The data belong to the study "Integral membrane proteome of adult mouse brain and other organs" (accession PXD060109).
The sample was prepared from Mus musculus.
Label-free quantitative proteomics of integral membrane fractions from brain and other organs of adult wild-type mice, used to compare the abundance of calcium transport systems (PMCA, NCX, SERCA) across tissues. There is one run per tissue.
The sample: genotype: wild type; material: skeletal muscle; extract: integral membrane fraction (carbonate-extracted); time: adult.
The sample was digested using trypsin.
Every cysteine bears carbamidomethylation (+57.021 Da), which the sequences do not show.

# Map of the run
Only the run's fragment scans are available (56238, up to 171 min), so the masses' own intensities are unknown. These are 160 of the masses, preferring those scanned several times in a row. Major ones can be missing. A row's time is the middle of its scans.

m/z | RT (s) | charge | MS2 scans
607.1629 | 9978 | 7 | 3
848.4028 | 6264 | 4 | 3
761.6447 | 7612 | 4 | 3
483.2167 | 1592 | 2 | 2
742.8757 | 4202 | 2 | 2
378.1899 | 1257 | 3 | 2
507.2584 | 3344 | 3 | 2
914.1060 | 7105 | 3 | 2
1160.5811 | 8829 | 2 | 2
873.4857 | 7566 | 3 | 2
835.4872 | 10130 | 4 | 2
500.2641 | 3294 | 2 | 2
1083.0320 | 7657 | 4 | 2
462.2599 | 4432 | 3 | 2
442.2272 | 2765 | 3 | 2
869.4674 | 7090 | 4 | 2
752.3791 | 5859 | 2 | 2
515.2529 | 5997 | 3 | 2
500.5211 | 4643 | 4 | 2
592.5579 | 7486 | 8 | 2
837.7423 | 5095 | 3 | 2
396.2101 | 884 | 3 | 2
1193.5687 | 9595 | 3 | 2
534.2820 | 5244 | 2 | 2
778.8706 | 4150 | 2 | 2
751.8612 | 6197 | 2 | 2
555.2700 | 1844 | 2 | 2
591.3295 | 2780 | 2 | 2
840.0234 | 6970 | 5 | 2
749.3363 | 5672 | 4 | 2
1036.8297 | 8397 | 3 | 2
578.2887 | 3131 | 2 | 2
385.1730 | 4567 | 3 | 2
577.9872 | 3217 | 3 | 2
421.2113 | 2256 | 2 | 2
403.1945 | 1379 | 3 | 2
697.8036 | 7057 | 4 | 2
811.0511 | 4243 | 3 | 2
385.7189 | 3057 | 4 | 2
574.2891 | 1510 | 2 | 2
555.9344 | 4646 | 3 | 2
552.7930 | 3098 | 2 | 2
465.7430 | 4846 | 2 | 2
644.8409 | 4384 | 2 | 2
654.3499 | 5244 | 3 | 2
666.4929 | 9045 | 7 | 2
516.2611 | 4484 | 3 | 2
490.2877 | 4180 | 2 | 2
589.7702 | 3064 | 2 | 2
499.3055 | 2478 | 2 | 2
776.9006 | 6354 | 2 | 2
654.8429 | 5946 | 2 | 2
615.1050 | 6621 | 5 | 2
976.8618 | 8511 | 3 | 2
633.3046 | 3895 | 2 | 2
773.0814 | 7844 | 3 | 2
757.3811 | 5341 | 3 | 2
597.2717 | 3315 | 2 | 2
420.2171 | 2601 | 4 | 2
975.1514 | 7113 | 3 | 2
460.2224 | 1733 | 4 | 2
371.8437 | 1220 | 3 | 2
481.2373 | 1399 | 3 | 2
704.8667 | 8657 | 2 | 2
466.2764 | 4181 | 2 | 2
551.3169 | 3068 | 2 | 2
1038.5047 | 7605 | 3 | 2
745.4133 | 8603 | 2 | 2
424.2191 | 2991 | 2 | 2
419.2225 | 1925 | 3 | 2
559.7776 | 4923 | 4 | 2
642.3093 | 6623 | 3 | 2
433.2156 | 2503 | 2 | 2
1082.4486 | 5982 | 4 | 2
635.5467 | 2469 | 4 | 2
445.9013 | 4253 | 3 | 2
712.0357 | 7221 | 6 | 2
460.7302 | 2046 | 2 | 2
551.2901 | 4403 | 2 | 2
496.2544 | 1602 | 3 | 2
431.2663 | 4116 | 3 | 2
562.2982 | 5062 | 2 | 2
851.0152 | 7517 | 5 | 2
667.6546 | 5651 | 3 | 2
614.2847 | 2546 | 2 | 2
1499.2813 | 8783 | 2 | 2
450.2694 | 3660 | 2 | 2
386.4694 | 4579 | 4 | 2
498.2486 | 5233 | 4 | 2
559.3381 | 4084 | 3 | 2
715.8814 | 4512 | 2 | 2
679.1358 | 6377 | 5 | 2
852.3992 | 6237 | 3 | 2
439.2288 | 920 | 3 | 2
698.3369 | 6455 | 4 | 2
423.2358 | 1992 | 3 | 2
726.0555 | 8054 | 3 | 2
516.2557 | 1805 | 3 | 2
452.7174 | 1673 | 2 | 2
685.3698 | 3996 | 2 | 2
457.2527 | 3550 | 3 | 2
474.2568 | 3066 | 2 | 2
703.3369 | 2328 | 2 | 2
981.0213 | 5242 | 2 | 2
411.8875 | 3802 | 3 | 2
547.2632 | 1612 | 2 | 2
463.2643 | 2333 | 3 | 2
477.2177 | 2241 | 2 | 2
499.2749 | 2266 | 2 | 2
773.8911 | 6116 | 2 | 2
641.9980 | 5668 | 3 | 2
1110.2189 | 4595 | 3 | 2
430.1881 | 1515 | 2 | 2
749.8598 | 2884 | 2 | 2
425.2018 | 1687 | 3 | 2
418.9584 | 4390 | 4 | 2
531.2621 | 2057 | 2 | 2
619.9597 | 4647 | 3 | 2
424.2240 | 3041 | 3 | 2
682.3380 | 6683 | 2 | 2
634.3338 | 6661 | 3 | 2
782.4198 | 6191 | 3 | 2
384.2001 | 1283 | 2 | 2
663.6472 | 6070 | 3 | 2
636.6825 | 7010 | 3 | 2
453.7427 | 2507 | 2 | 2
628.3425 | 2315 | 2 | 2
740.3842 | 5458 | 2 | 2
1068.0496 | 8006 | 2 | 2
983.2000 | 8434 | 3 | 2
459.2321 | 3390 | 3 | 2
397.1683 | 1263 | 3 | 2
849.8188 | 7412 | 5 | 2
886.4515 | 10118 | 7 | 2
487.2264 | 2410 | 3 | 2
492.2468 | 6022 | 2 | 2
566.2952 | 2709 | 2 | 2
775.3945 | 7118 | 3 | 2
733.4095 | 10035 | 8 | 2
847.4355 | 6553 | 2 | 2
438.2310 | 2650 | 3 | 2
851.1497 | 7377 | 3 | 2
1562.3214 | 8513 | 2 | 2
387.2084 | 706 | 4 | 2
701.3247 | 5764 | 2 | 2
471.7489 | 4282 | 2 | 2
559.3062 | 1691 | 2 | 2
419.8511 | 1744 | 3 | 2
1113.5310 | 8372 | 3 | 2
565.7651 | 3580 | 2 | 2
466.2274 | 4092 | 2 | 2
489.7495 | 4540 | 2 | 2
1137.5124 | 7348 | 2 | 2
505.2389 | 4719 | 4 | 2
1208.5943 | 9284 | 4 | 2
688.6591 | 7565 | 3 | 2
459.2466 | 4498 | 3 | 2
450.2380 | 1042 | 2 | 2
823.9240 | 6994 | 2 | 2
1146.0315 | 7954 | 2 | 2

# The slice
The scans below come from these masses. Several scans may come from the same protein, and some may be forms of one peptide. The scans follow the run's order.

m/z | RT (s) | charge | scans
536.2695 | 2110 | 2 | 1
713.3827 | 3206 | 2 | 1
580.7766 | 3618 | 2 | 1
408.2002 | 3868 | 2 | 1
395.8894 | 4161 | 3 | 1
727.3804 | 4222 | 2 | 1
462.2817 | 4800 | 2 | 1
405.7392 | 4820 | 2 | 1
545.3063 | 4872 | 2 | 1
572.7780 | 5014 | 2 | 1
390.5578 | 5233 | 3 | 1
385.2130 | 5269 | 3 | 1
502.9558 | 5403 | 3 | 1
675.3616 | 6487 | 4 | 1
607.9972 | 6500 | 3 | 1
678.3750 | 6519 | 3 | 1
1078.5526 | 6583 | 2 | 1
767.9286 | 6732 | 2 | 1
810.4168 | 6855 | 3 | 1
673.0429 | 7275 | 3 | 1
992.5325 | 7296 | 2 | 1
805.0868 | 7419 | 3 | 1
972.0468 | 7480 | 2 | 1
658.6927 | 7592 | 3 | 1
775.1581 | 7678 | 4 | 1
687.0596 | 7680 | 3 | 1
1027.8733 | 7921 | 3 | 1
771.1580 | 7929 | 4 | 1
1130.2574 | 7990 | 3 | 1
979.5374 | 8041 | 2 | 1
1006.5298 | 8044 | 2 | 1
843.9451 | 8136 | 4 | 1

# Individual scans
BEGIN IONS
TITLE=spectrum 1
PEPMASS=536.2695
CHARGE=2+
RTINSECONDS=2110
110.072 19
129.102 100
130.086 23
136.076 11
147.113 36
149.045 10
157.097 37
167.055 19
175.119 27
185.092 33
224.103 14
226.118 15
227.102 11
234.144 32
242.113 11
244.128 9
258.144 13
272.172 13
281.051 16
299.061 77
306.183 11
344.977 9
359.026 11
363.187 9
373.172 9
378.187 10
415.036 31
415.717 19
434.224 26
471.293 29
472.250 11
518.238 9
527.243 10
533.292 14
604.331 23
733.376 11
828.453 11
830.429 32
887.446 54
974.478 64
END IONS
Identified fragments:
ion	m/z
y1	147.113
y2	234.144
y3	363.187
y4	434.224
y5	533.292
y6	604.331
y7	733.376
y8	830.429
y8^2+	415.717
y9	887.446
y10	974.478
b2	185.092
b3	242.113
y1-H2O	129.102
y1-NH3	130.086
y5-H2O^2+	258.144
b3-H2O	224.103
a2	157.097
internal PE	227.102
Putative peptide: PSGPEAVAESK
P(correct): 99%
From: Periaxin (Prx, O55103)

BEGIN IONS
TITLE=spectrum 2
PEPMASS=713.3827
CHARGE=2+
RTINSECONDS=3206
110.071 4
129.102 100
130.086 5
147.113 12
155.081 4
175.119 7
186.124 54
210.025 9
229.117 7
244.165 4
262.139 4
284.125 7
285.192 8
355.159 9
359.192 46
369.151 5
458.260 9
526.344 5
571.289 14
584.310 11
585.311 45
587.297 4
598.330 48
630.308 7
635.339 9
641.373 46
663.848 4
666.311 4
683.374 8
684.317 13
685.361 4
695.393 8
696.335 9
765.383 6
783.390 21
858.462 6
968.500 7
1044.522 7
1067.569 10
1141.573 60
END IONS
Identified fragments:
ion	m/z
y1	147.113
y2	262.139
y3	359.192
y4	458.260
y5	587.297
y8	858.462
y10	1044.522
y11	1141.573
y11^2+	571.289
y12^2+	635.339
y13^2+	663.848
b3	285.192
b10	968.500
b11	1067.569
y1-NH3	130.086
a2	129.102
internal PG	155.081
internal GK	186.124
internal EV	229.117
internal PGE	284.125
internal PGEA	355.159
Putative peptide: VGKPGEASIEVPDK
P(correct): 99%
From: Periaxin (Prx, O55103)

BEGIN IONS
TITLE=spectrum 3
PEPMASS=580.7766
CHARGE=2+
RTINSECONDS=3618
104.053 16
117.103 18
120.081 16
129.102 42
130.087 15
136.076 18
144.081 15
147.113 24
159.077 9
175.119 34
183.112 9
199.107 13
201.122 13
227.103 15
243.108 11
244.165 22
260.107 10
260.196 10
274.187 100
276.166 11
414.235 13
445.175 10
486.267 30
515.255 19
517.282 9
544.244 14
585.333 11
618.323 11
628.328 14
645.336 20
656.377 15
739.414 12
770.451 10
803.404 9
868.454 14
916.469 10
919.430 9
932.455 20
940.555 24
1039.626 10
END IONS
Identified fragments:
ion	m/z
y1	175.119
y2	274.187
y4	486.267
y5	585.333
y6	656.377
y7	803.404
y8	932.455
y9^2+	515.255
y7-CH4SO	739.414
y8-CH4SO	868.454
internal PEM[+15.9949]A	445.175
internal PEM[+15.9949]AV	544.244
imm M	104.053
Putative peptide: MPEM[+15.9949]AVPDVR
P(correct): 99%
From: Periaxin (Prx, O55103)

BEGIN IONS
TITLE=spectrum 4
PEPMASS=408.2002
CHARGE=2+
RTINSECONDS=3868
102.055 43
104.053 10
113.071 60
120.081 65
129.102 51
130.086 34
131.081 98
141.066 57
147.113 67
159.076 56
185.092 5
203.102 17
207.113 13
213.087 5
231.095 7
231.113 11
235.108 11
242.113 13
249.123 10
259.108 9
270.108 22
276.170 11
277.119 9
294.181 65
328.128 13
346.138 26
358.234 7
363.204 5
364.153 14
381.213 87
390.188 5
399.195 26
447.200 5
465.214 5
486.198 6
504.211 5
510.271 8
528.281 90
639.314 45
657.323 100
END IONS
Identified fragments:
ion	m/z
y1	147.113
y2	294.181
y3	381.213
y4	528.281
y5	657.323
b2	159.076
y1-H2O	129.102
y1-NH3	130.086
y2-H2O	276.170
y3-H2O	363.204
y4-H2O	510.271
y5-H2O	639.314
b2-H2O	141.066
b3-H2O	270.108
b5-H2O	504.211
a2	131.081
prec-H2O^2+	399.195
internal TE-CO	203.102
internal FS-CO	207.113
internal TE-H2O	213.087
internal TE	231.095
internal FS	235.108
internal EF-CO	249.123
internal EF-H2O	259.108
internal EF	277.119
internal EFS-H2O	346.138
internal EFS	364.153
imm E	102.055
imm F	120.081
Putative peptide: GTEFSFK
P(correct): 99%
From: Periaxin (Prx, O55103)

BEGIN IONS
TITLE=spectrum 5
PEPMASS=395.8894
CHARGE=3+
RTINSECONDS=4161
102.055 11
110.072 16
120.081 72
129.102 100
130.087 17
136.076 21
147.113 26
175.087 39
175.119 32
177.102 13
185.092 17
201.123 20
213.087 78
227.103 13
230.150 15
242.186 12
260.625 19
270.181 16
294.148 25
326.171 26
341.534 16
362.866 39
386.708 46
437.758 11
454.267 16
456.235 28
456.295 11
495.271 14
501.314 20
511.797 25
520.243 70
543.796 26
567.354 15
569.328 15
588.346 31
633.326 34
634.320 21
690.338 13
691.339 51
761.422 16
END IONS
Identified fragments:
ion	m/z
y1	147.113
y2	294.148
y4	520.243
y4^2+	260.625
y5	633.326
y6	761.422
y7^2+	437.758
y8^2+	495.271
y9^2+	543.796
y9^3+	362.866
y1-H2O	129.102
y1-NH3	130.087
y2-CH4SO	230.150
y5-CH4SO	569.328
y9-CH4SO^2+	511.797
internal PDI	326.171
internal PDIK	454.267
imm E	102.055
Putative peptide: VPDIKLPEM[+15.9949]K
P(correct): 99%
From: Periaxin (Prx, O55103)

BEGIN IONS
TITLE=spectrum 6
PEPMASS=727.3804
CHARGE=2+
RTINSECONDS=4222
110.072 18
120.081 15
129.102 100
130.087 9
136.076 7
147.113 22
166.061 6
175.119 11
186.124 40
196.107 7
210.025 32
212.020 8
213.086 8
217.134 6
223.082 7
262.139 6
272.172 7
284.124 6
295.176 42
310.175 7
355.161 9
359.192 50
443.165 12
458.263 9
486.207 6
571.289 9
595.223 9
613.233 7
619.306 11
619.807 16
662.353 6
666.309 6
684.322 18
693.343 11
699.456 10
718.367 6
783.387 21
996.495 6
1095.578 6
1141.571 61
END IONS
Identified fragments:
ion	m/z
y1	147.113
y2	262.139
y3	359.192
y4	458.263
y11	1141.571
y11^2+	571.289
b10	996.495
b11	1095.578
y1-H2O	129.102
y1-NH3	130.087
b3-H2O	295.176
prec-H2O^2+	718.367
internal PGE	284.124
internal PGEA	355.161
Putative peptide: [+27.9949]-VGKPGEASIEVPDK
P(correct): 30%
From: Periaxin (Prx, O55103), if the peptide is right

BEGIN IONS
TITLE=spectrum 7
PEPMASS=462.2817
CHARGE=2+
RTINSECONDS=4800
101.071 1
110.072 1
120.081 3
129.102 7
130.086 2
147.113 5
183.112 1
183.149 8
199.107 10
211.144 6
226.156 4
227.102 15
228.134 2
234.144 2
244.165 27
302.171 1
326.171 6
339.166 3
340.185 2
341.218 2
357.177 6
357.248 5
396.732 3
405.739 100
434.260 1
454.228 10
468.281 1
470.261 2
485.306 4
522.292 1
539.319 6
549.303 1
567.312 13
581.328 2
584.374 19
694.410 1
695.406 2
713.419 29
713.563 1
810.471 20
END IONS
Identified fragments:
ion	m/z
y1	147.113
y2	244.165
y3	357.248
y4	485.306
y5	584.374
y6	713.419
y7	810.471
y7^2+	405.739
b2	211.144
b3	340.185
b5	567.312
y1-H2O	129.102
y1-NH3	130.086
y2-H2O	226.156
y4-NH3	468.281
y6-H2O	695.406
y7-H2O^2+	396.732
b5-H2O	549.303
a2	183.149
a5	539.319
internal PE-CO	199.107
internal PE	227.102
internal VQ	228.134
internal PEV	326.171
internal EVQ-H2O	339.166
internal VQL	341.218
internal EVQ	357.177
internal PEVQ	454.228
internal EVQL	470.261
imm Q	101.071
Putative peptide: LPEVQLPK
P(correct): 99%
From: Periaxin (Prx, O55103)

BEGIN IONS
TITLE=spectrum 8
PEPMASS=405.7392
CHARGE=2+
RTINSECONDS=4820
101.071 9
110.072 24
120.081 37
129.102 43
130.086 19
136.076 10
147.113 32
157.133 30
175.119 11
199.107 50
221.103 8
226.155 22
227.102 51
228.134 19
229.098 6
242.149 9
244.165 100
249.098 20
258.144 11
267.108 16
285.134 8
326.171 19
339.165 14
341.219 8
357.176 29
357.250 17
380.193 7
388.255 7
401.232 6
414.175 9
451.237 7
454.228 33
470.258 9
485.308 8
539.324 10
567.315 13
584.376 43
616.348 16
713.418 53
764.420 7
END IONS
Against scan 7, the neutral mass is about 113.09 Da lighter. Recurring here: scan 7's y1, y2, y3, y4, y5 and y6. Moved by the same mass: that scan's b3 to 227.102 (b2 here), b5 to 454.228 (b4 here).
Identified fragments:
ion	m/z
y1	147.113
y2	244.165
y3	357.250
y4	485.308
y5	584.376
y6	713.418
b2	227.102
b3	326.171
b4	454.228
b5	567.315
y1-H2O	129.102
y1-NH3	130.086
y2-H2O	226.155
a2	199.107
internal VQ	228.134
internal QL	242.149
internal EVQ-H2O	339.165
internal VQL	341.219
internal EVQ	357.176
internal EVQL	470.258
imm Q	101.071
Putative peptide: PEVQLPK
P(correct): 99%
From: Periaxin (Prx, O55103)

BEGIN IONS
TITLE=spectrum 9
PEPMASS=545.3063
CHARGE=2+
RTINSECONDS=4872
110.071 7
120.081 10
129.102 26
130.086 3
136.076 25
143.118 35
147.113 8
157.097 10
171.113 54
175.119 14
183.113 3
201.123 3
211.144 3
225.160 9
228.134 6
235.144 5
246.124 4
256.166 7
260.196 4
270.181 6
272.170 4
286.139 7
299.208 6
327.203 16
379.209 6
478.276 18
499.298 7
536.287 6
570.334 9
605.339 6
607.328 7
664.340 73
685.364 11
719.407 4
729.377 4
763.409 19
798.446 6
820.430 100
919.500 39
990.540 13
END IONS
Identified fragments:
ion	m/z
y1	175.119
y3	379.209
y4	478.276
y6	664.340
y7	763.409
y8	820.430
y9	919.500
y10	990.540
b2	171.113
b3	270.181
b4	327.203
a2	143.118
a4	299.208
internal VG-CO	129.102
internal VG	157.097
internal AVG	228.134
internal VGV	256.166
internal VGE	286.139
imm F	120.081
Putative peptide: VAVGVGEVGFR
P(correct): 99%
From: Periaxin (Prx, O55103)

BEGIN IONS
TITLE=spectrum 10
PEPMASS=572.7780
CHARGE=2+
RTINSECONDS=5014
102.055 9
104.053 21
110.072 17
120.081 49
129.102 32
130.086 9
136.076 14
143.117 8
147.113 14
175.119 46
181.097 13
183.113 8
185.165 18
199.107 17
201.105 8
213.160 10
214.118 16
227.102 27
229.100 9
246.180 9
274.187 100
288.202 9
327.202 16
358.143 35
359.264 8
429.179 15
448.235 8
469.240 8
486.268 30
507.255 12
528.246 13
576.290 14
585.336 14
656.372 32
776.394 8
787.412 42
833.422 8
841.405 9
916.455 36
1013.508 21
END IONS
Compared with scan 3, this peptide measures about 16.00 Da lighter. Recurring here: scan 3's y1, y2, y4, y5 and y6. Moved by the same mass, divided by the ion's charge: that scan's y7 to 787.412, y8 to 916.455, y9^2+ to 507.255.
Identified fragments:
ion	m/z
y1	175.119
y2	274.187
y4	486.268
y5	585.336
y6	656.372
y7	787.412
y8	916.455
y9	1013.508
y9^2+	507.255
b2	229.100
b3	358.143
y4-NH3	469.240
a2	201.105
internal PE-CO	199.107
internal PE	227.102
internal PEMA	429.179
internal PEMAV	528.246
imm E	102.055
imm M	104.053
Putative peptide: MPEMAVPDVR
P(correct): 99%
From: Periaxin (Prx, O55103)

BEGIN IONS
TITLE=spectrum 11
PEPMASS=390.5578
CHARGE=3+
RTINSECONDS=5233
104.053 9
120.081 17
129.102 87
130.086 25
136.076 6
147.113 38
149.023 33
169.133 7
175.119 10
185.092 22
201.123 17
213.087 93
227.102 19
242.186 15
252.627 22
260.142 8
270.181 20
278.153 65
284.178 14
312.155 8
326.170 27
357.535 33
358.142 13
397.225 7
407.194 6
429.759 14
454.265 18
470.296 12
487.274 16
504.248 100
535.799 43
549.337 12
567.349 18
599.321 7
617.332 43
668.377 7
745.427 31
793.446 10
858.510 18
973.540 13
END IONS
Relative to scan 5, the neutral mass is about 15.99 Da lighter. The peaks in common include scan 5's y1. Shifted by that mass, divided by the ion's charge: that scan's y2 to 278.153, y4 to 504.248, y4^2+ to 252.627, y5 to 617.332, y6 to 745.427.
Identified fragments:
ion	m/z
y1	147.113
y2	278.153
y3	407.194
y4	504.248
y4^2+	252.627
y5	617.332
y6	745.427
y7	858.510
y7^2+	429.759
y8	973.540
y8^2+	487.274
y9^2+	535.799
y9^3+	357.535
b3	312.155
y1-H2O	129.102
y1-NH3	130.086
y2-H2O	260.142
y5-H2O	599.321
a2	169.133
internal PD-CO	185.092
internal PD	213.087
internal PE	227.102
internal IK	242.186
internal PDI	326.170
internal PEM	358.142
internal PDIK	454.265
internal DIKL	470.296
internal PDIKL	567.349
imm M	104.053
Putative peptide: VPDIKLPEMK
P(correct): 99%
From: Periaxin (Prx, O55103)

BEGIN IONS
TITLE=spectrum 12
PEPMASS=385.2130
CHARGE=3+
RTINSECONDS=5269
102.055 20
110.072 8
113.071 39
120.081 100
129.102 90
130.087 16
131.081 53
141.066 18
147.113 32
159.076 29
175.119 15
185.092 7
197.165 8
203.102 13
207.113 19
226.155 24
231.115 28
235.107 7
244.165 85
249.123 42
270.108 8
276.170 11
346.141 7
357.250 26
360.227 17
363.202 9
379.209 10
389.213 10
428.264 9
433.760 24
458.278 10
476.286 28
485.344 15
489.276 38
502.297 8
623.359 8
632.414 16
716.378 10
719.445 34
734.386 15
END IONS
Compared with scan 4, this peptide measures about 338.23 Da heavier. The peaks in common include scan 4's b2 and y1. Shifted by that mass: that scan's y2 to 632.414 (y5 here), y3 to 719.445 (y6 here).
Identified fragments:
ion	m/z
y1	147.113
y2	244.165
y3	357.250
y4	485.344
y5	632.414
y6	719.445
y6^2+	360.227
y7^2+	433.760
b2	159.076
y1-H2O	129.102
y1-NH3	130.087
y2-H2O	226.155
y8-H2O^2+	489.276
b2-H2O	141.066
b3-H2O	270.108
a2	131.081
prec-H2O^3+	379.209
internal FS-CO	207.113
internal FS	235.107
internal FK	276.170
internal SFK	363.202
internal SFKL	476.286
imm E	102.055
imm F	120.081
Putative peptide: GTEFSFKLPK
P(correct): 99%
From: Periaxin (Prx, O55103)

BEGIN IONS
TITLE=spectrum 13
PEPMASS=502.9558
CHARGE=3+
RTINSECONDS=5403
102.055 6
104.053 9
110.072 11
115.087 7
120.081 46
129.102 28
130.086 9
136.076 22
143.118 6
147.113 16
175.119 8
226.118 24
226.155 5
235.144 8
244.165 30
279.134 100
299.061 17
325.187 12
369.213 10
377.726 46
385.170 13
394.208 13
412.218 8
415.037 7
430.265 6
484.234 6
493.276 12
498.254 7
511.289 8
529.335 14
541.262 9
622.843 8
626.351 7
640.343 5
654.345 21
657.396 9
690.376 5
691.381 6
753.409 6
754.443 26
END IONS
Identified fragments:
ion	m/z
y1	147.113
y2	244.165
y4	430.265
y5	529.335
y6	657.396
y7	754.443
y7^2+	377.726
b4	369.213
b5	498.254
b7	654.345
b8	753.409
y1-H2O	129.102
y1-NH3	130.086
y2-H2O	226.155
y13-NH3^2+	640.343
a7	626.351
internal VPQ	325.187
internal PSAE	385.170
internal PQVS	412.218
internal PQVSV	511.289
internal PSAEVG	541.262
imm E	102.055
Putative peptide: LPSAEVGVPQVSVPK
P(correct): 99%
From: Periaxin (Prx, O55103)

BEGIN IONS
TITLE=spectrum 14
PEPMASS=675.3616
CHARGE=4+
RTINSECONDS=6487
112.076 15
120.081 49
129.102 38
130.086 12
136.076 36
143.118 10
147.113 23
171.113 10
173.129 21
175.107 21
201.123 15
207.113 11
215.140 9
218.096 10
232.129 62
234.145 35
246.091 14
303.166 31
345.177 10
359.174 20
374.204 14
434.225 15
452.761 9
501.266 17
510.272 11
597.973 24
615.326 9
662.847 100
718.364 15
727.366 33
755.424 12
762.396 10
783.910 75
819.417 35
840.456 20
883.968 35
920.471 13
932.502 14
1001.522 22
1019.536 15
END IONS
Against scan 1, this peptide measures about 1626.89 Da heavier. Recurring here: that scan's y1, y2 and y4.
Identified fragments:
ion	m/z
y1	147.113
y2	234.145
y4	434.225
y13^2+	662.847
y14^2+	727.366
y15^2+	783.910
y16^2+	840.456
y17^2+	883.968
b5	615.326
b6	762.396
b7	819.417
b8	932.502
b9	1019.536
b9^2+	510.272
y1-H2O	129.102
y1-NH3	130.086
y3-H2O	345.177
y14-H2O^2+	718.364
b7-CH4SO	755.424
b9-H2O	1001.522
b9-H2O^2+	501.266
internal GL-CO	143.118
internal GL	171.113
internal LS-CO	173.129
internal LS	201.123
imm F	120.081
Putative peptide: LRM[+15.9949]PTFGLSLLEPRPSGPEAVAESK
P(correct): 90%
From: Periaxin (Prx, O55103)

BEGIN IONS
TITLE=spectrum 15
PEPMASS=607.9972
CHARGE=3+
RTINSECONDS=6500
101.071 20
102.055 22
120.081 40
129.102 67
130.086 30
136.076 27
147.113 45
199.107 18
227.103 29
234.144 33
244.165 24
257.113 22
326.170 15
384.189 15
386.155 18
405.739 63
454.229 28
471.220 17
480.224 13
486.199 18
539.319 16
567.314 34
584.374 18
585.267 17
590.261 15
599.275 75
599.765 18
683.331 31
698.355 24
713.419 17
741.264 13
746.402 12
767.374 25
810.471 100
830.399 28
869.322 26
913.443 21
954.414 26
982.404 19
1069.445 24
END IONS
Against scan 8, this peptide measures about 1011.51 Da heavier. The peaks in common include that scan's y1, y2, y5 and y6.
Identified fragments:
ion	m/z
y1	147.113
y2	244.165
y5	584.374
y6	713.419
y7	810.471
y7^2+	405.739
b6	698.355
b8	913.443
y1-H2O	129.102
y1-NH3	130.086
b7-H2O	767.374
internal PE-CO	199.107
internal PE	227.103
internal VPE	326.170
internal QVPE	454.229
internal PEMQ	486.199
internal PEVQL	567.314
internal PEMQV	585.267
imm Q	101.071
imm E	102.055
Putative peptide: LPEMQVSQVPEVQLPK
P(correct): 99%
From: Periaxin (Prx, O55103)

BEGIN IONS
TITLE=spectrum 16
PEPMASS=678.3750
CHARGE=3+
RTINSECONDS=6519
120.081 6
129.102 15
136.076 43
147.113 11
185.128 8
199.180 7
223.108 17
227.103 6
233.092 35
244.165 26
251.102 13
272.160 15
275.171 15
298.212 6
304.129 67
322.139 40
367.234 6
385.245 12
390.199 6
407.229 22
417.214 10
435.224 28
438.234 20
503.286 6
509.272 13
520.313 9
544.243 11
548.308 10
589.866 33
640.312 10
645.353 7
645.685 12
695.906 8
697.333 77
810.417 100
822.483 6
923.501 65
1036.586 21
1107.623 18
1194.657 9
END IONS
Identified fragments:
ion	m/z
y1	147.113
y2	244.165
y10^2+	589.866
y12^2+	695.906
y17^3+	645.353
b5	544.243
y1-H2O	129.102
y17^3+ M+1	645.685
Putative peptide: VPEM[+15.9949]AVPDVRLPEVQLPK
P(correct): 90%
From: Periaxin (Prx, O55103)
Probably mixed in: YSALIIGMAYGAK/2 at m/z 679.36, with b2 251.102, y3 275.171, b3 322.139, b4 435.224, y4 438.234, y5 509.272, b5 548.308, y6 640.312, y7 697.333, y8 810.417, y9 923.501, y10 1036.586, y11 1107.623, y12 1194.657

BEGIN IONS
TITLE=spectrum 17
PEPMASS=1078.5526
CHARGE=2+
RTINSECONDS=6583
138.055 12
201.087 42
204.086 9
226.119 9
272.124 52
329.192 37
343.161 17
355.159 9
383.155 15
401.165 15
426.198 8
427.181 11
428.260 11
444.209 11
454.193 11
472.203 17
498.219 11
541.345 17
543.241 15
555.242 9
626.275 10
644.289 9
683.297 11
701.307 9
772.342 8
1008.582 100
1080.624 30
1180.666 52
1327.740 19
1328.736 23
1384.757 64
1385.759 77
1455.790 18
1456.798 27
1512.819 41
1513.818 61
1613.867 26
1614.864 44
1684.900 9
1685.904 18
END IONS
Identified fragments:
ion	m/z
y3	329.192
y4	428.260
y5	541.345
y9	1008.582
y11	1180.666
y12	1327.740
y13	1384.757
y14	1455.790
y15	1512.819
y16	1613.867
y17	1684.900
b2	201.087
b3	272.124
b4	401.165
b5	472.203
b6	543.241
b7	644.289
b8	701.307
b9	772.342
b4-H2O	383.155
b5-H2O	454.193
b7-H2O	626.275
b8-H2O	683.297
a5	444.209
internal PQ	226.119
internal AEAA	343.161
y12 M+1	1328.736
y13 M+1	1385.759
y14 M+1	1456.798
y15 M+1	1513.818
y16 M+1	1614.864
Putative peptide: AEAEAATGAGFTAPQIELVGPR
P(correct): 50%
Alternative assignments: AEAEAATGAGFTAPQLELVGPR, probability 50%
From: Periaxin (Prx, O55103)

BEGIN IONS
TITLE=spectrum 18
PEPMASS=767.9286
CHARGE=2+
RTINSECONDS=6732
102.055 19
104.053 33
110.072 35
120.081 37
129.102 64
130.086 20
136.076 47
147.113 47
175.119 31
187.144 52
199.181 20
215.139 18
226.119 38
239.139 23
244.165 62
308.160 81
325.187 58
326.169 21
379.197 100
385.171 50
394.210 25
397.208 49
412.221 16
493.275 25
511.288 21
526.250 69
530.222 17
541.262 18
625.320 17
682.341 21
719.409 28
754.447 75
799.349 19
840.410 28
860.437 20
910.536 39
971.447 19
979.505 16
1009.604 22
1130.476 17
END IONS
Relative to scan 13, this peptide measures about 28.00 Da heavier. The peaks in common include that scan's y1, y2 and y7. Shifted by that mass: scan 13's b4 to 397.208, b5 to 526.250, b7 to 682.341.
Identified fragments:
ion	m/z
y1	147.113
y2	244.165
y7	754.447
y9	910.536
y10	1009.604
b2	239.139
b3	326.169
b4	397.208
b5	526.250
b6	625.320
b7	682.341
y1-H2O	129.102
y1-NH3	130.086
b3-H2O	308.160
b4-H2O	379.197
internal PQ	226.119
internal VPQ	325.187
internal PSAE	385.171
internal PQVS	412.221
internal PQVSV	511.288
internal PSAEVG	541.262
imm E	102.055
Putative peptide: [+27.9949]-LPSAEVGVPQVSVPK
P(correct): 90%
From: Periaxin (Prx, O55103)

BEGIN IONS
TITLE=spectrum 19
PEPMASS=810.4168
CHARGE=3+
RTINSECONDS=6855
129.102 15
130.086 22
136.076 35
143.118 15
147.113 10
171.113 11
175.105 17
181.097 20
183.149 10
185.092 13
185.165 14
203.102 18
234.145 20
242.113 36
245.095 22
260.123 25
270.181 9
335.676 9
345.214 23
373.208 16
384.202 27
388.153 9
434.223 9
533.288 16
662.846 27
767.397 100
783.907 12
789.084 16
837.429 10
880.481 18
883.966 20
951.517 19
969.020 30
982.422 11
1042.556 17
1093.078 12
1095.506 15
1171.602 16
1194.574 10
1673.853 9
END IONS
Compared with scan 14, the neutral mass is about 269.19 Da lighter. Recurring here: that scan's y1, y2, y4, y13^2+, y15^2+ and y17^2+.
Identified fragments:
ion	m/z
y1	147.113
y2	234.145
y4	434.223
y5	533.288
y13^2+	662.846
y15^2+	783.907
y17^2+	883.966
y19^2+	969.020
y20^2+	1042.556
y21^2+	1093.078
b2	245.095
y1-H2O	129.102
y1-NH3	130.086
b2-CH4SO	181.097
prec-CH4SO^3+	789.084
internal PSG	242.113
Putative peptide: M[+15.9949]PTFGLSLLEPRPSGPEAVAESK
P(correct): 90%
From: Periaxin (Prx, O55103)

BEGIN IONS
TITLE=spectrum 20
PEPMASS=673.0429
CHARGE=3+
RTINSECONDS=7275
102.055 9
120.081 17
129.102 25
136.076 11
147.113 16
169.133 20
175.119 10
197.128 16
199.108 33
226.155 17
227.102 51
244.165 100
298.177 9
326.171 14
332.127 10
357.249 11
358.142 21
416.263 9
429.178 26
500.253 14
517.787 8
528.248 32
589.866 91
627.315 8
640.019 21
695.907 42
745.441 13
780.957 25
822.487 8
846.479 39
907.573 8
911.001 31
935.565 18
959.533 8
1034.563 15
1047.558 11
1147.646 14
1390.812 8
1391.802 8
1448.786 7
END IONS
Compared with scan 16, this peptide measures about 16.00 Da lighter. Recurring here: scan 16's y1, y2, y10^2+ and y12^2+. Shifted by that mass, divided by the ion's charge: that scan's b5 to 528.248, y17^3+ to 640.019.
Identified fragments:
ion	m/z
y1	147.113
y2	244.165
y3	357.249
y10^2+	589.866
y12	1390.812
y12^2+	695.907
y13^2+	745.441
y14^2+	780.957
y15^2+	846.479
y16^2+	911.001
y17^2+	959.533
y17^3+	640.019
b2	197.128
b3	326.171
b5	528.248
b6	627.315
y1-H2O	129.102
y2-H2O	226.155
a2	169.133
a3	298.177
a5	500.253
internal PE-CO	199.108
internal PE	227.102
internal EMA	332.127
internal PEM	358.142
internal PEMA	429.178
imm E	102.055
Putative peptide: VPEMAVPDVRLPEVQLPK
P(correct): 99%
From: Periaxin (Prx, O55103)

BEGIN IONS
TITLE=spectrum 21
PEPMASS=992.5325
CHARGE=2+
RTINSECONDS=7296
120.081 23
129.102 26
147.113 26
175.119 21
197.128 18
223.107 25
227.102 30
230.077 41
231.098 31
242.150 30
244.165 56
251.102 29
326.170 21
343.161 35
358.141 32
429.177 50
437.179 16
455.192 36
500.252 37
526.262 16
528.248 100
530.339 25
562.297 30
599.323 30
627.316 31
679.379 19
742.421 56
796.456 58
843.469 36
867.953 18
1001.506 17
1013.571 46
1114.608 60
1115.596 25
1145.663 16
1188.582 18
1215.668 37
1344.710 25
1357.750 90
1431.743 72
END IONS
Identified fragments:
ion	m/z
y1	147.113
y2	244.165
y7	796.456
y10	1145.663
y12	1357.750
y12^2+	679.379
b2	197.128
b3	326.170
b5	528.248
b6	627.316
y1-H2O	129.102
a5	500.252
a6	599.323
internal DVQ	343.161
internal PEM	358.141
internal PEMA	429.177
internal PDVHL	562.297
Putative peptide: VPEMAVPDVHLPDVQLPK
P(correct): 90%
From: Periaxin (Prx, O55103)

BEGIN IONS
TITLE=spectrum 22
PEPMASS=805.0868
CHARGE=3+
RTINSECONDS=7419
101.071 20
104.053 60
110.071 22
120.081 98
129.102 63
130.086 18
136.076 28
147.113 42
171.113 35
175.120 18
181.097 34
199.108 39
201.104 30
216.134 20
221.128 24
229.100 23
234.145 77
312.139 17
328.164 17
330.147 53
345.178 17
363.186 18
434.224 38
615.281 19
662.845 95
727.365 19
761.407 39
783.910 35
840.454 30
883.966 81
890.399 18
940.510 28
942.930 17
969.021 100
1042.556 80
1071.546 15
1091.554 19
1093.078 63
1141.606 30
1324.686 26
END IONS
Relative to scan 19, this peptide measures about 15.99 Da lighter. The peaks in common include that scan's y2, y4, y13^2+, y15^2+, y17^2+, y19^2+, y20^2+ and y21^2+. Moved by the same mass: that scan's b2 to 229.100.
Identified fragments:
ion	m/z
y1	147.113
y2	234.145
y3	363.186
y4	434.224
y13	1324.686
y13^2+	662.845
y14^2+	727.365
y15^2+	783.910
y16^2+	840.454
y17^2+	883.966
y18^2+	940.510
y19^2+	969.021
y20^2+	1042.556
y21^2+	1093.078
y22^2+	1141.606
y22^3+	761.407
b2	229.100
b3	330.147
y1-H2O	129.102
y1-NH3	130.086
y2-H2O	216.134
y3-H2O	345.178
b3-H2O	312.139
a2	201.104
internal GL	171.113
internal PT-H2O	181.097
internal PT	199.108
imm M	104.053
imm F	120.081
Putative peptide: MPTFGLSLLEPRPSGPEAVAESK
P(correct): 99%
From: Periaxin (Prx, O55103)

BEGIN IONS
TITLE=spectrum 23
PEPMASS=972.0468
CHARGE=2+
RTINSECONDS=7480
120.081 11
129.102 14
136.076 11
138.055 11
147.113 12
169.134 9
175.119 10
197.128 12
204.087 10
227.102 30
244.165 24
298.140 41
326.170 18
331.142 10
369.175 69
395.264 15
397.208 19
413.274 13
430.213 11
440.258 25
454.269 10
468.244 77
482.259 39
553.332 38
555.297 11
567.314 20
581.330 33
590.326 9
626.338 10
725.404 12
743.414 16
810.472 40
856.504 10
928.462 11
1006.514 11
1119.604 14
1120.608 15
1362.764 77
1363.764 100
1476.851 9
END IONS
Relative to scan 7, this peptide measures about 1019.53 Da heavier. Recurring here: that scan's y1, y2 and y7.
Identified fragments:
ion	m/z
y1	147.113
y2	244.165
y7	810.472
y12	1362.764
b2	197.128
b3	326.170
b4	397.208
b5	468.244
b6	581.330
y1-H2O	129.102
a2	169.134
a6	553.332
internal PEA	298.140
internal PEAA	369.175
internal PEAAI	482.259
internal PEVQL	567.314
y12 M+1	1363.764
Putative peptide: VPEAAIPDVQLPEVQLPK
P(correct): 90%
From: Periaxin (Prx, O55103)

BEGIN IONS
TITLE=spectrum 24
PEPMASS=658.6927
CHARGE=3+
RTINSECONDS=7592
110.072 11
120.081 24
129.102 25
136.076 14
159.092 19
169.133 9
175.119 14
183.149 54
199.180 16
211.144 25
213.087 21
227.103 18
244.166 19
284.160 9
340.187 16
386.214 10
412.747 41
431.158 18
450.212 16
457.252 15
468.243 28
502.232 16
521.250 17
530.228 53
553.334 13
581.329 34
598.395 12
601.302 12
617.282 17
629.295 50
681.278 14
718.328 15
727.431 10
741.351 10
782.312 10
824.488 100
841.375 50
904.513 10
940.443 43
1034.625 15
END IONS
Identified fragments:
ion	m/z
y2	244.166
y5	598.395
y6	727.431
y7	824.488
y7^2+	412.747
y9	1034.625
b5	530.228
b6	629.295
b8	841.375
b9	940.443
y1-H2O	129.102
a2	169.133
a3	284.160
a5	502.232
a6	601.302
internal PL-CO	183.149
internal PL	211.144
internal PD	213.087
internal PE	227.103
internal LPE	340.187
internal PDM[+15.9949]A	431.158
internal PELQ	468.243
internal PELQL	581.329
Putative peptide: VPDM[+15.9949]AVPDVPLPELQLPK
P(correct): 90%
From: Periaxin (Prx, O55103)

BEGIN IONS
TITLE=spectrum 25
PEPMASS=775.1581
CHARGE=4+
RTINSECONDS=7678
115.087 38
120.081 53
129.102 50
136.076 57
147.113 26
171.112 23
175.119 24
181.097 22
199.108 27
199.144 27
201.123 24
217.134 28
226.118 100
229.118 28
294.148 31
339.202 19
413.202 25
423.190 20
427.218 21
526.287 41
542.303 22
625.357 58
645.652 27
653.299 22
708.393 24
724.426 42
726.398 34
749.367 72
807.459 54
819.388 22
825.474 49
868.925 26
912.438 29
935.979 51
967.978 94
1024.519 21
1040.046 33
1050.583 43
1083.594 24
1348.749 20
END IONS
Identified fragments:
ion	m/z
y1	147.113
y2	294.148
y3	423.190
y5	653.299
y13^2+	819.388
y14^2+	868.925
y16^2+	967.978
y16^3+	645.652
y17^2+	1024.519
b6	625.357
b7	724.426
b8	825.474
b10	1050.583
y1-H2O	129.102
y16-CH4SO^2+	935.979
b8-H2O	807.459
internal PQL	339.202
internal PSVE	413.202
internal PTVE	427.218
internal PSVEI	526.287
Putative peptide: VPSVEIVTPQLPTVEVEKEQLEMVEM[+15.9949]K
P(correct): 90%
From: Periaxin (Prx, O55103)

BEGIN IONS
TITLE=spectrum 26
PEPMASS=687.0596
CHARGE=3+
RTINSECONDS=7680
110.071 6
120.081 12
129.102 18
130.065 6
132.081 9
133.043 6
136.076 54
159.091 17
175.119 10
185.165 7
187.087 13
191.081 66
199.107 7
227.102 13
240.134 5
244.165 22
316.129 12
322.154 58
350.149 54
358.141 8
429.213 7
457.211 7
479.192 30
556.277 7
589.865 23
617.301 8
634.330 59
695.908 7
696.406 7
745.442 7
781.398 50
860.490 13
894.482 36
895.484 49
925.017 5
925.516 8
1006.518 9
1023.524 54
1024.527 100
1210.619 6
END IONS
Identified fragments:
ion	m/z
y2	244.165
y10^2+	589.865
y12^2+	695.908
y13^2+	745.442
y15^2+	860.490
y16^2+	925.017
y1-H2O	129.102
y12^2+ M+1	696.406
y16^2+ M+1	925.516
Putative peptide: IPEMVVPDVRLPEVQLPK
P(correct): 90%
From: Periaxin (Prx, O55103)
Probably mixed in: YWEIFPNTFR/2 at m/z 686.84, with y1 175.119, b2 350.149, b3 479.192, y5 634.330, y6 781.398, y7 894.482, y8 1023.524

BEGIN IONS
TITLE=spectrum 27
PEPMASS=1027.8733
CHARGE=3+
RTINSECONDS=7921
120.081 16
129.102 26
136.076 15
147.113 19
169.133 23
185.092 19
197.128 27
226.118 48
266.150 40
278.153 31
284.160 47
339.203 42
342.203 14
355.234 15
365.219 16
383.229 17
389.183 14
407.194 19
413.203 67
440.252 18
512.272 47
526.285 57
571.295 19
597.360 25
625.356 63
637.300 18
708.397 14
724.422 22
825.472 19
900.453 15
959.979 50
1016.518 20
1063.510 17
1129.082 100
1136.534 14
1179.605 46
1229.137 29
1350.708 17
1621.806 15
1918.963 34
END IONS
Relative to scan 25, the neutral mass is about 16.01 Da lighter. Shared peaks include that scan's b6, b7, b8 and y1. Moved by the same mass, divided by the ion's charge: that scan's y3 to 407.194, y5 to 637.300, y16^2+ to 959.979, y17^2+ to 1016.518.
Identified fragments:
ion	m/z
y1	147.113
y2	278.153
y3	407.194
y5	637.300
y9	1136.534
y16	1918.963
y16^2+	959.979
y17^2+	1016.518
y19^2+	1129.082
y20^2+	1179.605
y21^2+	1229.137
b2	197.128
b3	284.160
b4	383.229
b5	512.272
b6	625.356
b7	724.422
b8	825.472
y1-H2O	129.102
y3-H2O	389.183
b3-H2O	266.150
b4-H2O	365.219
a2	169.133
a4	355.234
a6	597.360
internal PS	185.092
internal PQ	226.118
internal PQL	339.203
internal VEI	342.203
internal PSVE	413.203
internal TPQL	440.252
internal PSVEI	526.285
Putative peptide: VPSVEIVTPQLPTVEVEKEQLEMVEMK
P(correct): 99%
From: Periaxin (Prx, O55103)

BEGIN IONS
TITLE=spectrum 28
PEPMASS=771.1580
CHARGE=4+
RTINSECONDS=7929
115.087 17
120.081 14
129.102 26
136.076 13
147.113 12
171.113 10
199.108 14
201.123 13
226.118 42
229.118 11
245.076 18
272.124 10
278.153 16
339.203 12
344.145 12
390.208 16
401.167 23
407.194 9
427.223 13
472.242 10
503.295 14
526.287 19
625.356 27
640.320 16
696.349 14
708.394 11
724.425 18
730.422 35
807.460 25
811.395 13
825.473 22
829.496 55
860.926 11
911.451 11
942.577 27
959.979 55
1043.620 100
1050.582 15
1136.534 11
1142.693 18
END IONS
The same neutral mass as scan 27, in a different charge state and at about the same time. Shared peaks include that scan's b6, b7, b8, y1, y2, y3, y9 and y16^2+.
Identified fragments:
ion	m/z
y1	147.113
y2	278.153
y3	407.194
y9	1136.534
y13^2+	811.395
y14^2+	860.926
y15^2+	911.451
y16^2+	959.979
y16^3+	640.320
b6	625.356
b7	724.425
b8	825.473
b10	1050.582
y1-H2O	129.102
b8-H2O	807.460
internal PQL	339.203
internal PSVEI	526.287
Putative peptide: VPSVEIVTPQLPTVEVEKEQLEMVEMK
P(correct): 90%
From: Periaxin (Prx, O55103)
Probably mixed in: GVDEVTIVNILTNR/2 at m/z 771.93, with b3 272.124, y3 390.208, b4 401.167, y4 503.295, y6 730.422, y8 942.577, y9 1043.620, y10 1142.693

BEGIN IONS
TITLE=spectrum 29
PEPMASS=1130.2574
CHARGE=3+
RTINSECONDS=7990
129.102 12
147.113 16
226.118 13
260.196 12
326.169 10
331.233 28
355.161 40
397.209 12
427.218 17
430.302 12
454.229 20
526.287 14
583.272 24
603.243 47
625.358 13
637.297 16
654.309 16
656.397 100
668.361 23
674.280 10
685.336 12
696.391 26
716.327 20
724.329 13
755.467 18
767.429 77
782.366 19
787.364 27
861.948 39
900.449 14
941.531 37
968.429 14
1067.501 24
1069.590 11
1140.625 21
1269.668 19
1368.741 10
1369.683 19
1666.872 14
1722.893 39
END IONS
Identified fragments:
ion	m/z
y1	147.113
y2	260.196
y3	331.233
y4	430.302
y6	656.397
y7	755.467
y9	941.531
y10	1069.590
y11	1140.625
y12	1269.668
y13	1368.741
y17	1722.893
y17^2+	861.948
b5	526.287
b6	625.358
b7	696.391
b8	767.429
b17	1666.872
y1-H2O	129.102
internal PGA	226.118
internal EVP	326.169
internal PGAE	355.161
internal PEVA	397.209
internal PTLD	427.218
internal PGAEV	454.229
internal PGAEVE	583.272
internal PSM[+15.9949]GVD	603.243
Putative peptide: VPTLDVAAPSM[+15.9949]GVDLALPGAEVEAQGEVPEVALK
P(correct): 99%
From: Periaxin (Prx, O55103)

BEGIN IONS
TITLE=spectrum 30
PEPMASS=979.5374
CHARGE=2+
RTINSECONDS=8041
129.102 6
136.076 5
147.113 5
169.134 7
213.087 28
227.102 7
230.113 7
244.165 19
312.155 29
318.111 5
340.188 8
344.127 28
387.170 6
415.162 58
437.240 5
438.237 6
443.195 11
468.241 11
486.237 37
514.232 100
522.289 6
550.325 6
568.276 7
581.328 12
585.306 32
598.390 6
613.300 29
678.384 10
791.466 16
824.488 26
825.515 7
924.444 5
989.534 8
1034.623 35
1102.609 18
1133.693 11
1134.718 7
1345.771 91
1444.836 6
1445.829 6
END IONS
Against scan 24, this peptide measures about 16.00 Da lighter. Shared peaks include scan 24's y2, y5, y7 and y9. Shifted by that mass: that scan's b5 to 514.232, b6 to 613.300, b9 to 924.444.
Identified fragments:
ion	m/z
y1	147.113
y2	244.165
y5	598.390
y7	824.488
y9	1034.623
y10	1133.693
y12	1345.771
y13	1444.836
b3	312.155
b4	443.195
b5	514.232
b6	613.300
b9	924.444
y1-H2O	129.102
a2	169.134
a5	486.237
a6	585.306
internal PD	213.087
internal PE	227.102
internal DMA	318.111
internal LPE	340.188
internal PDM	344.127
internal PDMA	415.162
internal PLPE	437.240
internal PELQ	468.241
internal PDVPL	522.289
internal PLPEL	550.325
internal PELQL	581.328
internal PLPELQ	678.384
y13 M+1	1445.829
Putative peptide: VPDMAVPDVPLPELQLPK
P(correct): 99%
From: Periaxin (Prx, O55103)

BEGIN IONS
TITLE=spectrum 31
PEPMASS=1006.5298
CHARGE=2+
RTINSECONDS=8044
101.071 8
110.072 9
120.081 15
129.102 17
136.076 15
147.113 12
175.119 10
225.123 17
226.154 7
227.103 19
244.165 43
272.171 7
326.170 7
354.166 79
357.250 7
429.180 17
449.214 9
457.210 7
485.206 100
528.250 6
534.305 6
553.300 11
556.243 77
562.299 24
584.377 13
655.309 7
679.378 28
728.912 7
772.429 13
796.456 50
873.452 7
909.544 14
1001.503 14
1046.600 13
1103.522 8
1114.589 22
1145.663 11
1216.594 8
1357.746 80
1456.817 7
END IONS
Compared with scan 21, the neutral mass is about 27.99 Da heavier. Recurring here: that scan's y1, y2, y7, y10, y12 and y12^2+. Moved by the same mass: scan 21's b2 to 225.123, b3 to 354.166, b5 to 556.243, b6 to 655.309.
Identified fragments:
ion	m/z
y1	147.113
y2	244.165
y3	357.250
y5	584.377
y7	796.456
y8	909.544
y9	1046.600
y10	1145.663
y12	1357.746
y12^2+	679.378
y13	1456.817
y13^2+	728.912
b2	225.123
b3	354.166
b4	485.206
b5	556.243
b6	655.309
b10	1103.522
b11	1216.594
y1-H2O	129.102
y2-H2O	226.154
a3	326.170
a4	457.210
a5	528.250
internal PE	227.103
internal PEMA	429.180
internal PDVH	449.214
internal PDVQL	553.300
internal PDVHL	562.299
imm Q	101.071
imm H	110.072
Putative peptide: [+27.9949]-VPEMAVPDVHLPDVQLPK
P(correct): 90%
From: Periaxin (Prx, O55103)

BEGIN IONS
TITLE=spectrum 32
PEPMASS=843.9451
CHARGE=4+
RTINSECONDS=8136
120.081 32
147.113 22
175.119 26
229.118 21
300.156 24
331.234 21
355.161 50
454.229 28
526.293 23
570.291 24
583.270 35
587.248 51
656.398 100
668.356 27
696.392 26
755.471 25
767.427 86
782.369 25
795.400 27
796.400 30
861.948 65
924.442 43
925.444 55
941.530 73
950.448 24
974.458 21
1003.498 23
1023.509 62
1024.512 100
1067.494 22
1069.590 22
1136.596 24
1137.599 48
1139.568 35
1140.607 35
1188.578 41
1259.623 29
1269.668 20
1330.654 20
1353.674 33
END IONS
Against scan 29, this peptide measures about 16.00 Da lighter. The peaks in common include that scan's y1, y3, y6, y7, y9, y10, y12 and y17^2+.
Identified fragments:
ion	m/z
y1	147.113
y3	331.234
y6	656.398
y7	755.471
y9	941.530
y10	1069.590
y12	1269.668
y17^2+	861.948
b5	526.293
b7	696.392
b8	767.427
b12	1139.568
b14	1353.674
y23-NH3^2+	1137.599
internal LD	229.118
internal DLA	300.156
internal PGAE	355.161
internal PGAEV	454.229
internal PGAEVE	583.270
internal PSMGVD	587.248
Putative peptide: VPTLDVAAPSMGVDLALPGAEVEAQGEVPEVALK
P(correct): 90%
From: Periaxin (Prx, O55103)

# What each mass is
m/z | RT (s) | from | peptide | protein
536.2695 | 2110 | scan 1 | PSGPEAVAESK | Prx
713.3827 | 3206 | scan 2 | VGKPGEASIEVPDK | Prx
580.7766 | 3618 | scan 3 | MPEM[+15.9949]AVPDVR | Prx
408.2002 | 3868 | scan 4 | GTEFSFK | Prx
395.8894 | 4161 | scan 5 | VPDIKLPEM[+15.9949]K | Prx
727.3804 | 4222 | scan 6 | [+27.9949]-VGKPGEASIEVPDK (only a guess) | Prx, if the peptide is right
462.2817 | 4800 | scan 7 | LPEVQLPK | Prx
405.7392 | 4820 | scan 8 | PEVQLPK | Prx
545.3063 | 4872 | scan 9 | VAVGVGEVGFR | Prx
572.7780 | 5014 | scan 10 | MPEMAVPDVR | Prx
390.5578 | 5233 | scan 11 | VPDIKLPEMK | Prx
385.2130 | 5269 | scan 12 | GTEFSFKLPK | Prx
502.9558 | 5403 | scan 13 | LPSAEVGVPQVSVPK | Prx
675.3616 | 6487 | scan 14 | LRM[+15.9949]PTFGLSLLEPRPSGPEAVAESK | Prx
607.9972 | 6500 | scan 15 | LPEMQVSQVPEVQLPK | Prx
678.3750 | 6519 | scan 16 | VPEM[+15.9949]AVPDVRLPEVQLPK | Prx
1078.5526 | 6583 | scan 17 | AEAEAATGAGFTAPQIELVGPR (I or L uncertain) | Prx
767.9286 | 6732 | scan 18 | [+27.9949]-LPSAEVGVPQVSVPK | Prx
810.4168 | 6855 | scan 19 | M[+15.9949]PTFGLSLLEPRPSGPEAVAESK | Prx
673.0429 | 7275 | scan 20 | VPEMAVPDVRLPEVQLPK | Prx
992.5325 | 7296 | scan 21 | VPEMAVPDVHLPDVQLPK | Prx
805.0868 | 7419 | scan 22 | MPTFGLSLLEPRPSGPEAVAESK | Prx
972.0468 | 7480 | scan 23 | VPEAAIPDVQLPEVQLPK | Prx
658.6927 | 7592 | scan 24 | VPDM[+15.9949]AVPDVPLPELQLPK | Prx
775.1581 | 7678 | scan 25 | VPSVEIVTPQLPTVEVEKEQLEMVEM[+15.9949]K | Prx
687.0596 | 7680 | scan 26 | IPEMVVPDVRLPEVQLPK | Prx
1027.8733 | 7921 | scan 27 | VPSVEIVTPQLPTVEVEKEQLEMVEMK | Prx
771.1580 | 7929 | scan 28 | VPSVEIVTPQLPTVEVEKEQLEMVEMK | Prx
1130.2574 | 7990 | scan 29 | VPTLDVAAPSM[+15.9949]GVDLALPGAEVEAQGEVPEVALK | Prx
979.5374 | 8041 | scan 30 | VPDMAVPDVPLPELQLPK | Prx
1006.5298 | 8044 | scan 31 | [+27.9949]-VPEMAVPDVHLPDVQLPK | Prx
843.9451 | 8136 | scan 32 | VPTLDVAAPSMGVDLALPGAEVEAQGEVPEVALK | Prx

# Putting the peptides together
- Scans 1, 2, 3, 4, 5, 7, 8, 9, 10, 11, 12, 13, 14, 15, 16, 17, 18, 19, 20, 21, 22, 23, 24, 25, 26, 27, 28, 29, 30, 31 and 32: 21 peptides of Periaxin (Prx, O55103). These scans cover residues 219-255, 323-356, 391-415, 456-473, 482-499, 539-556, 570-587, 622-631, 666-675, 684-701, 707-722, 746-755, 764-777 and 835-872 of its 1391 residues. Scan 6 may belong here too.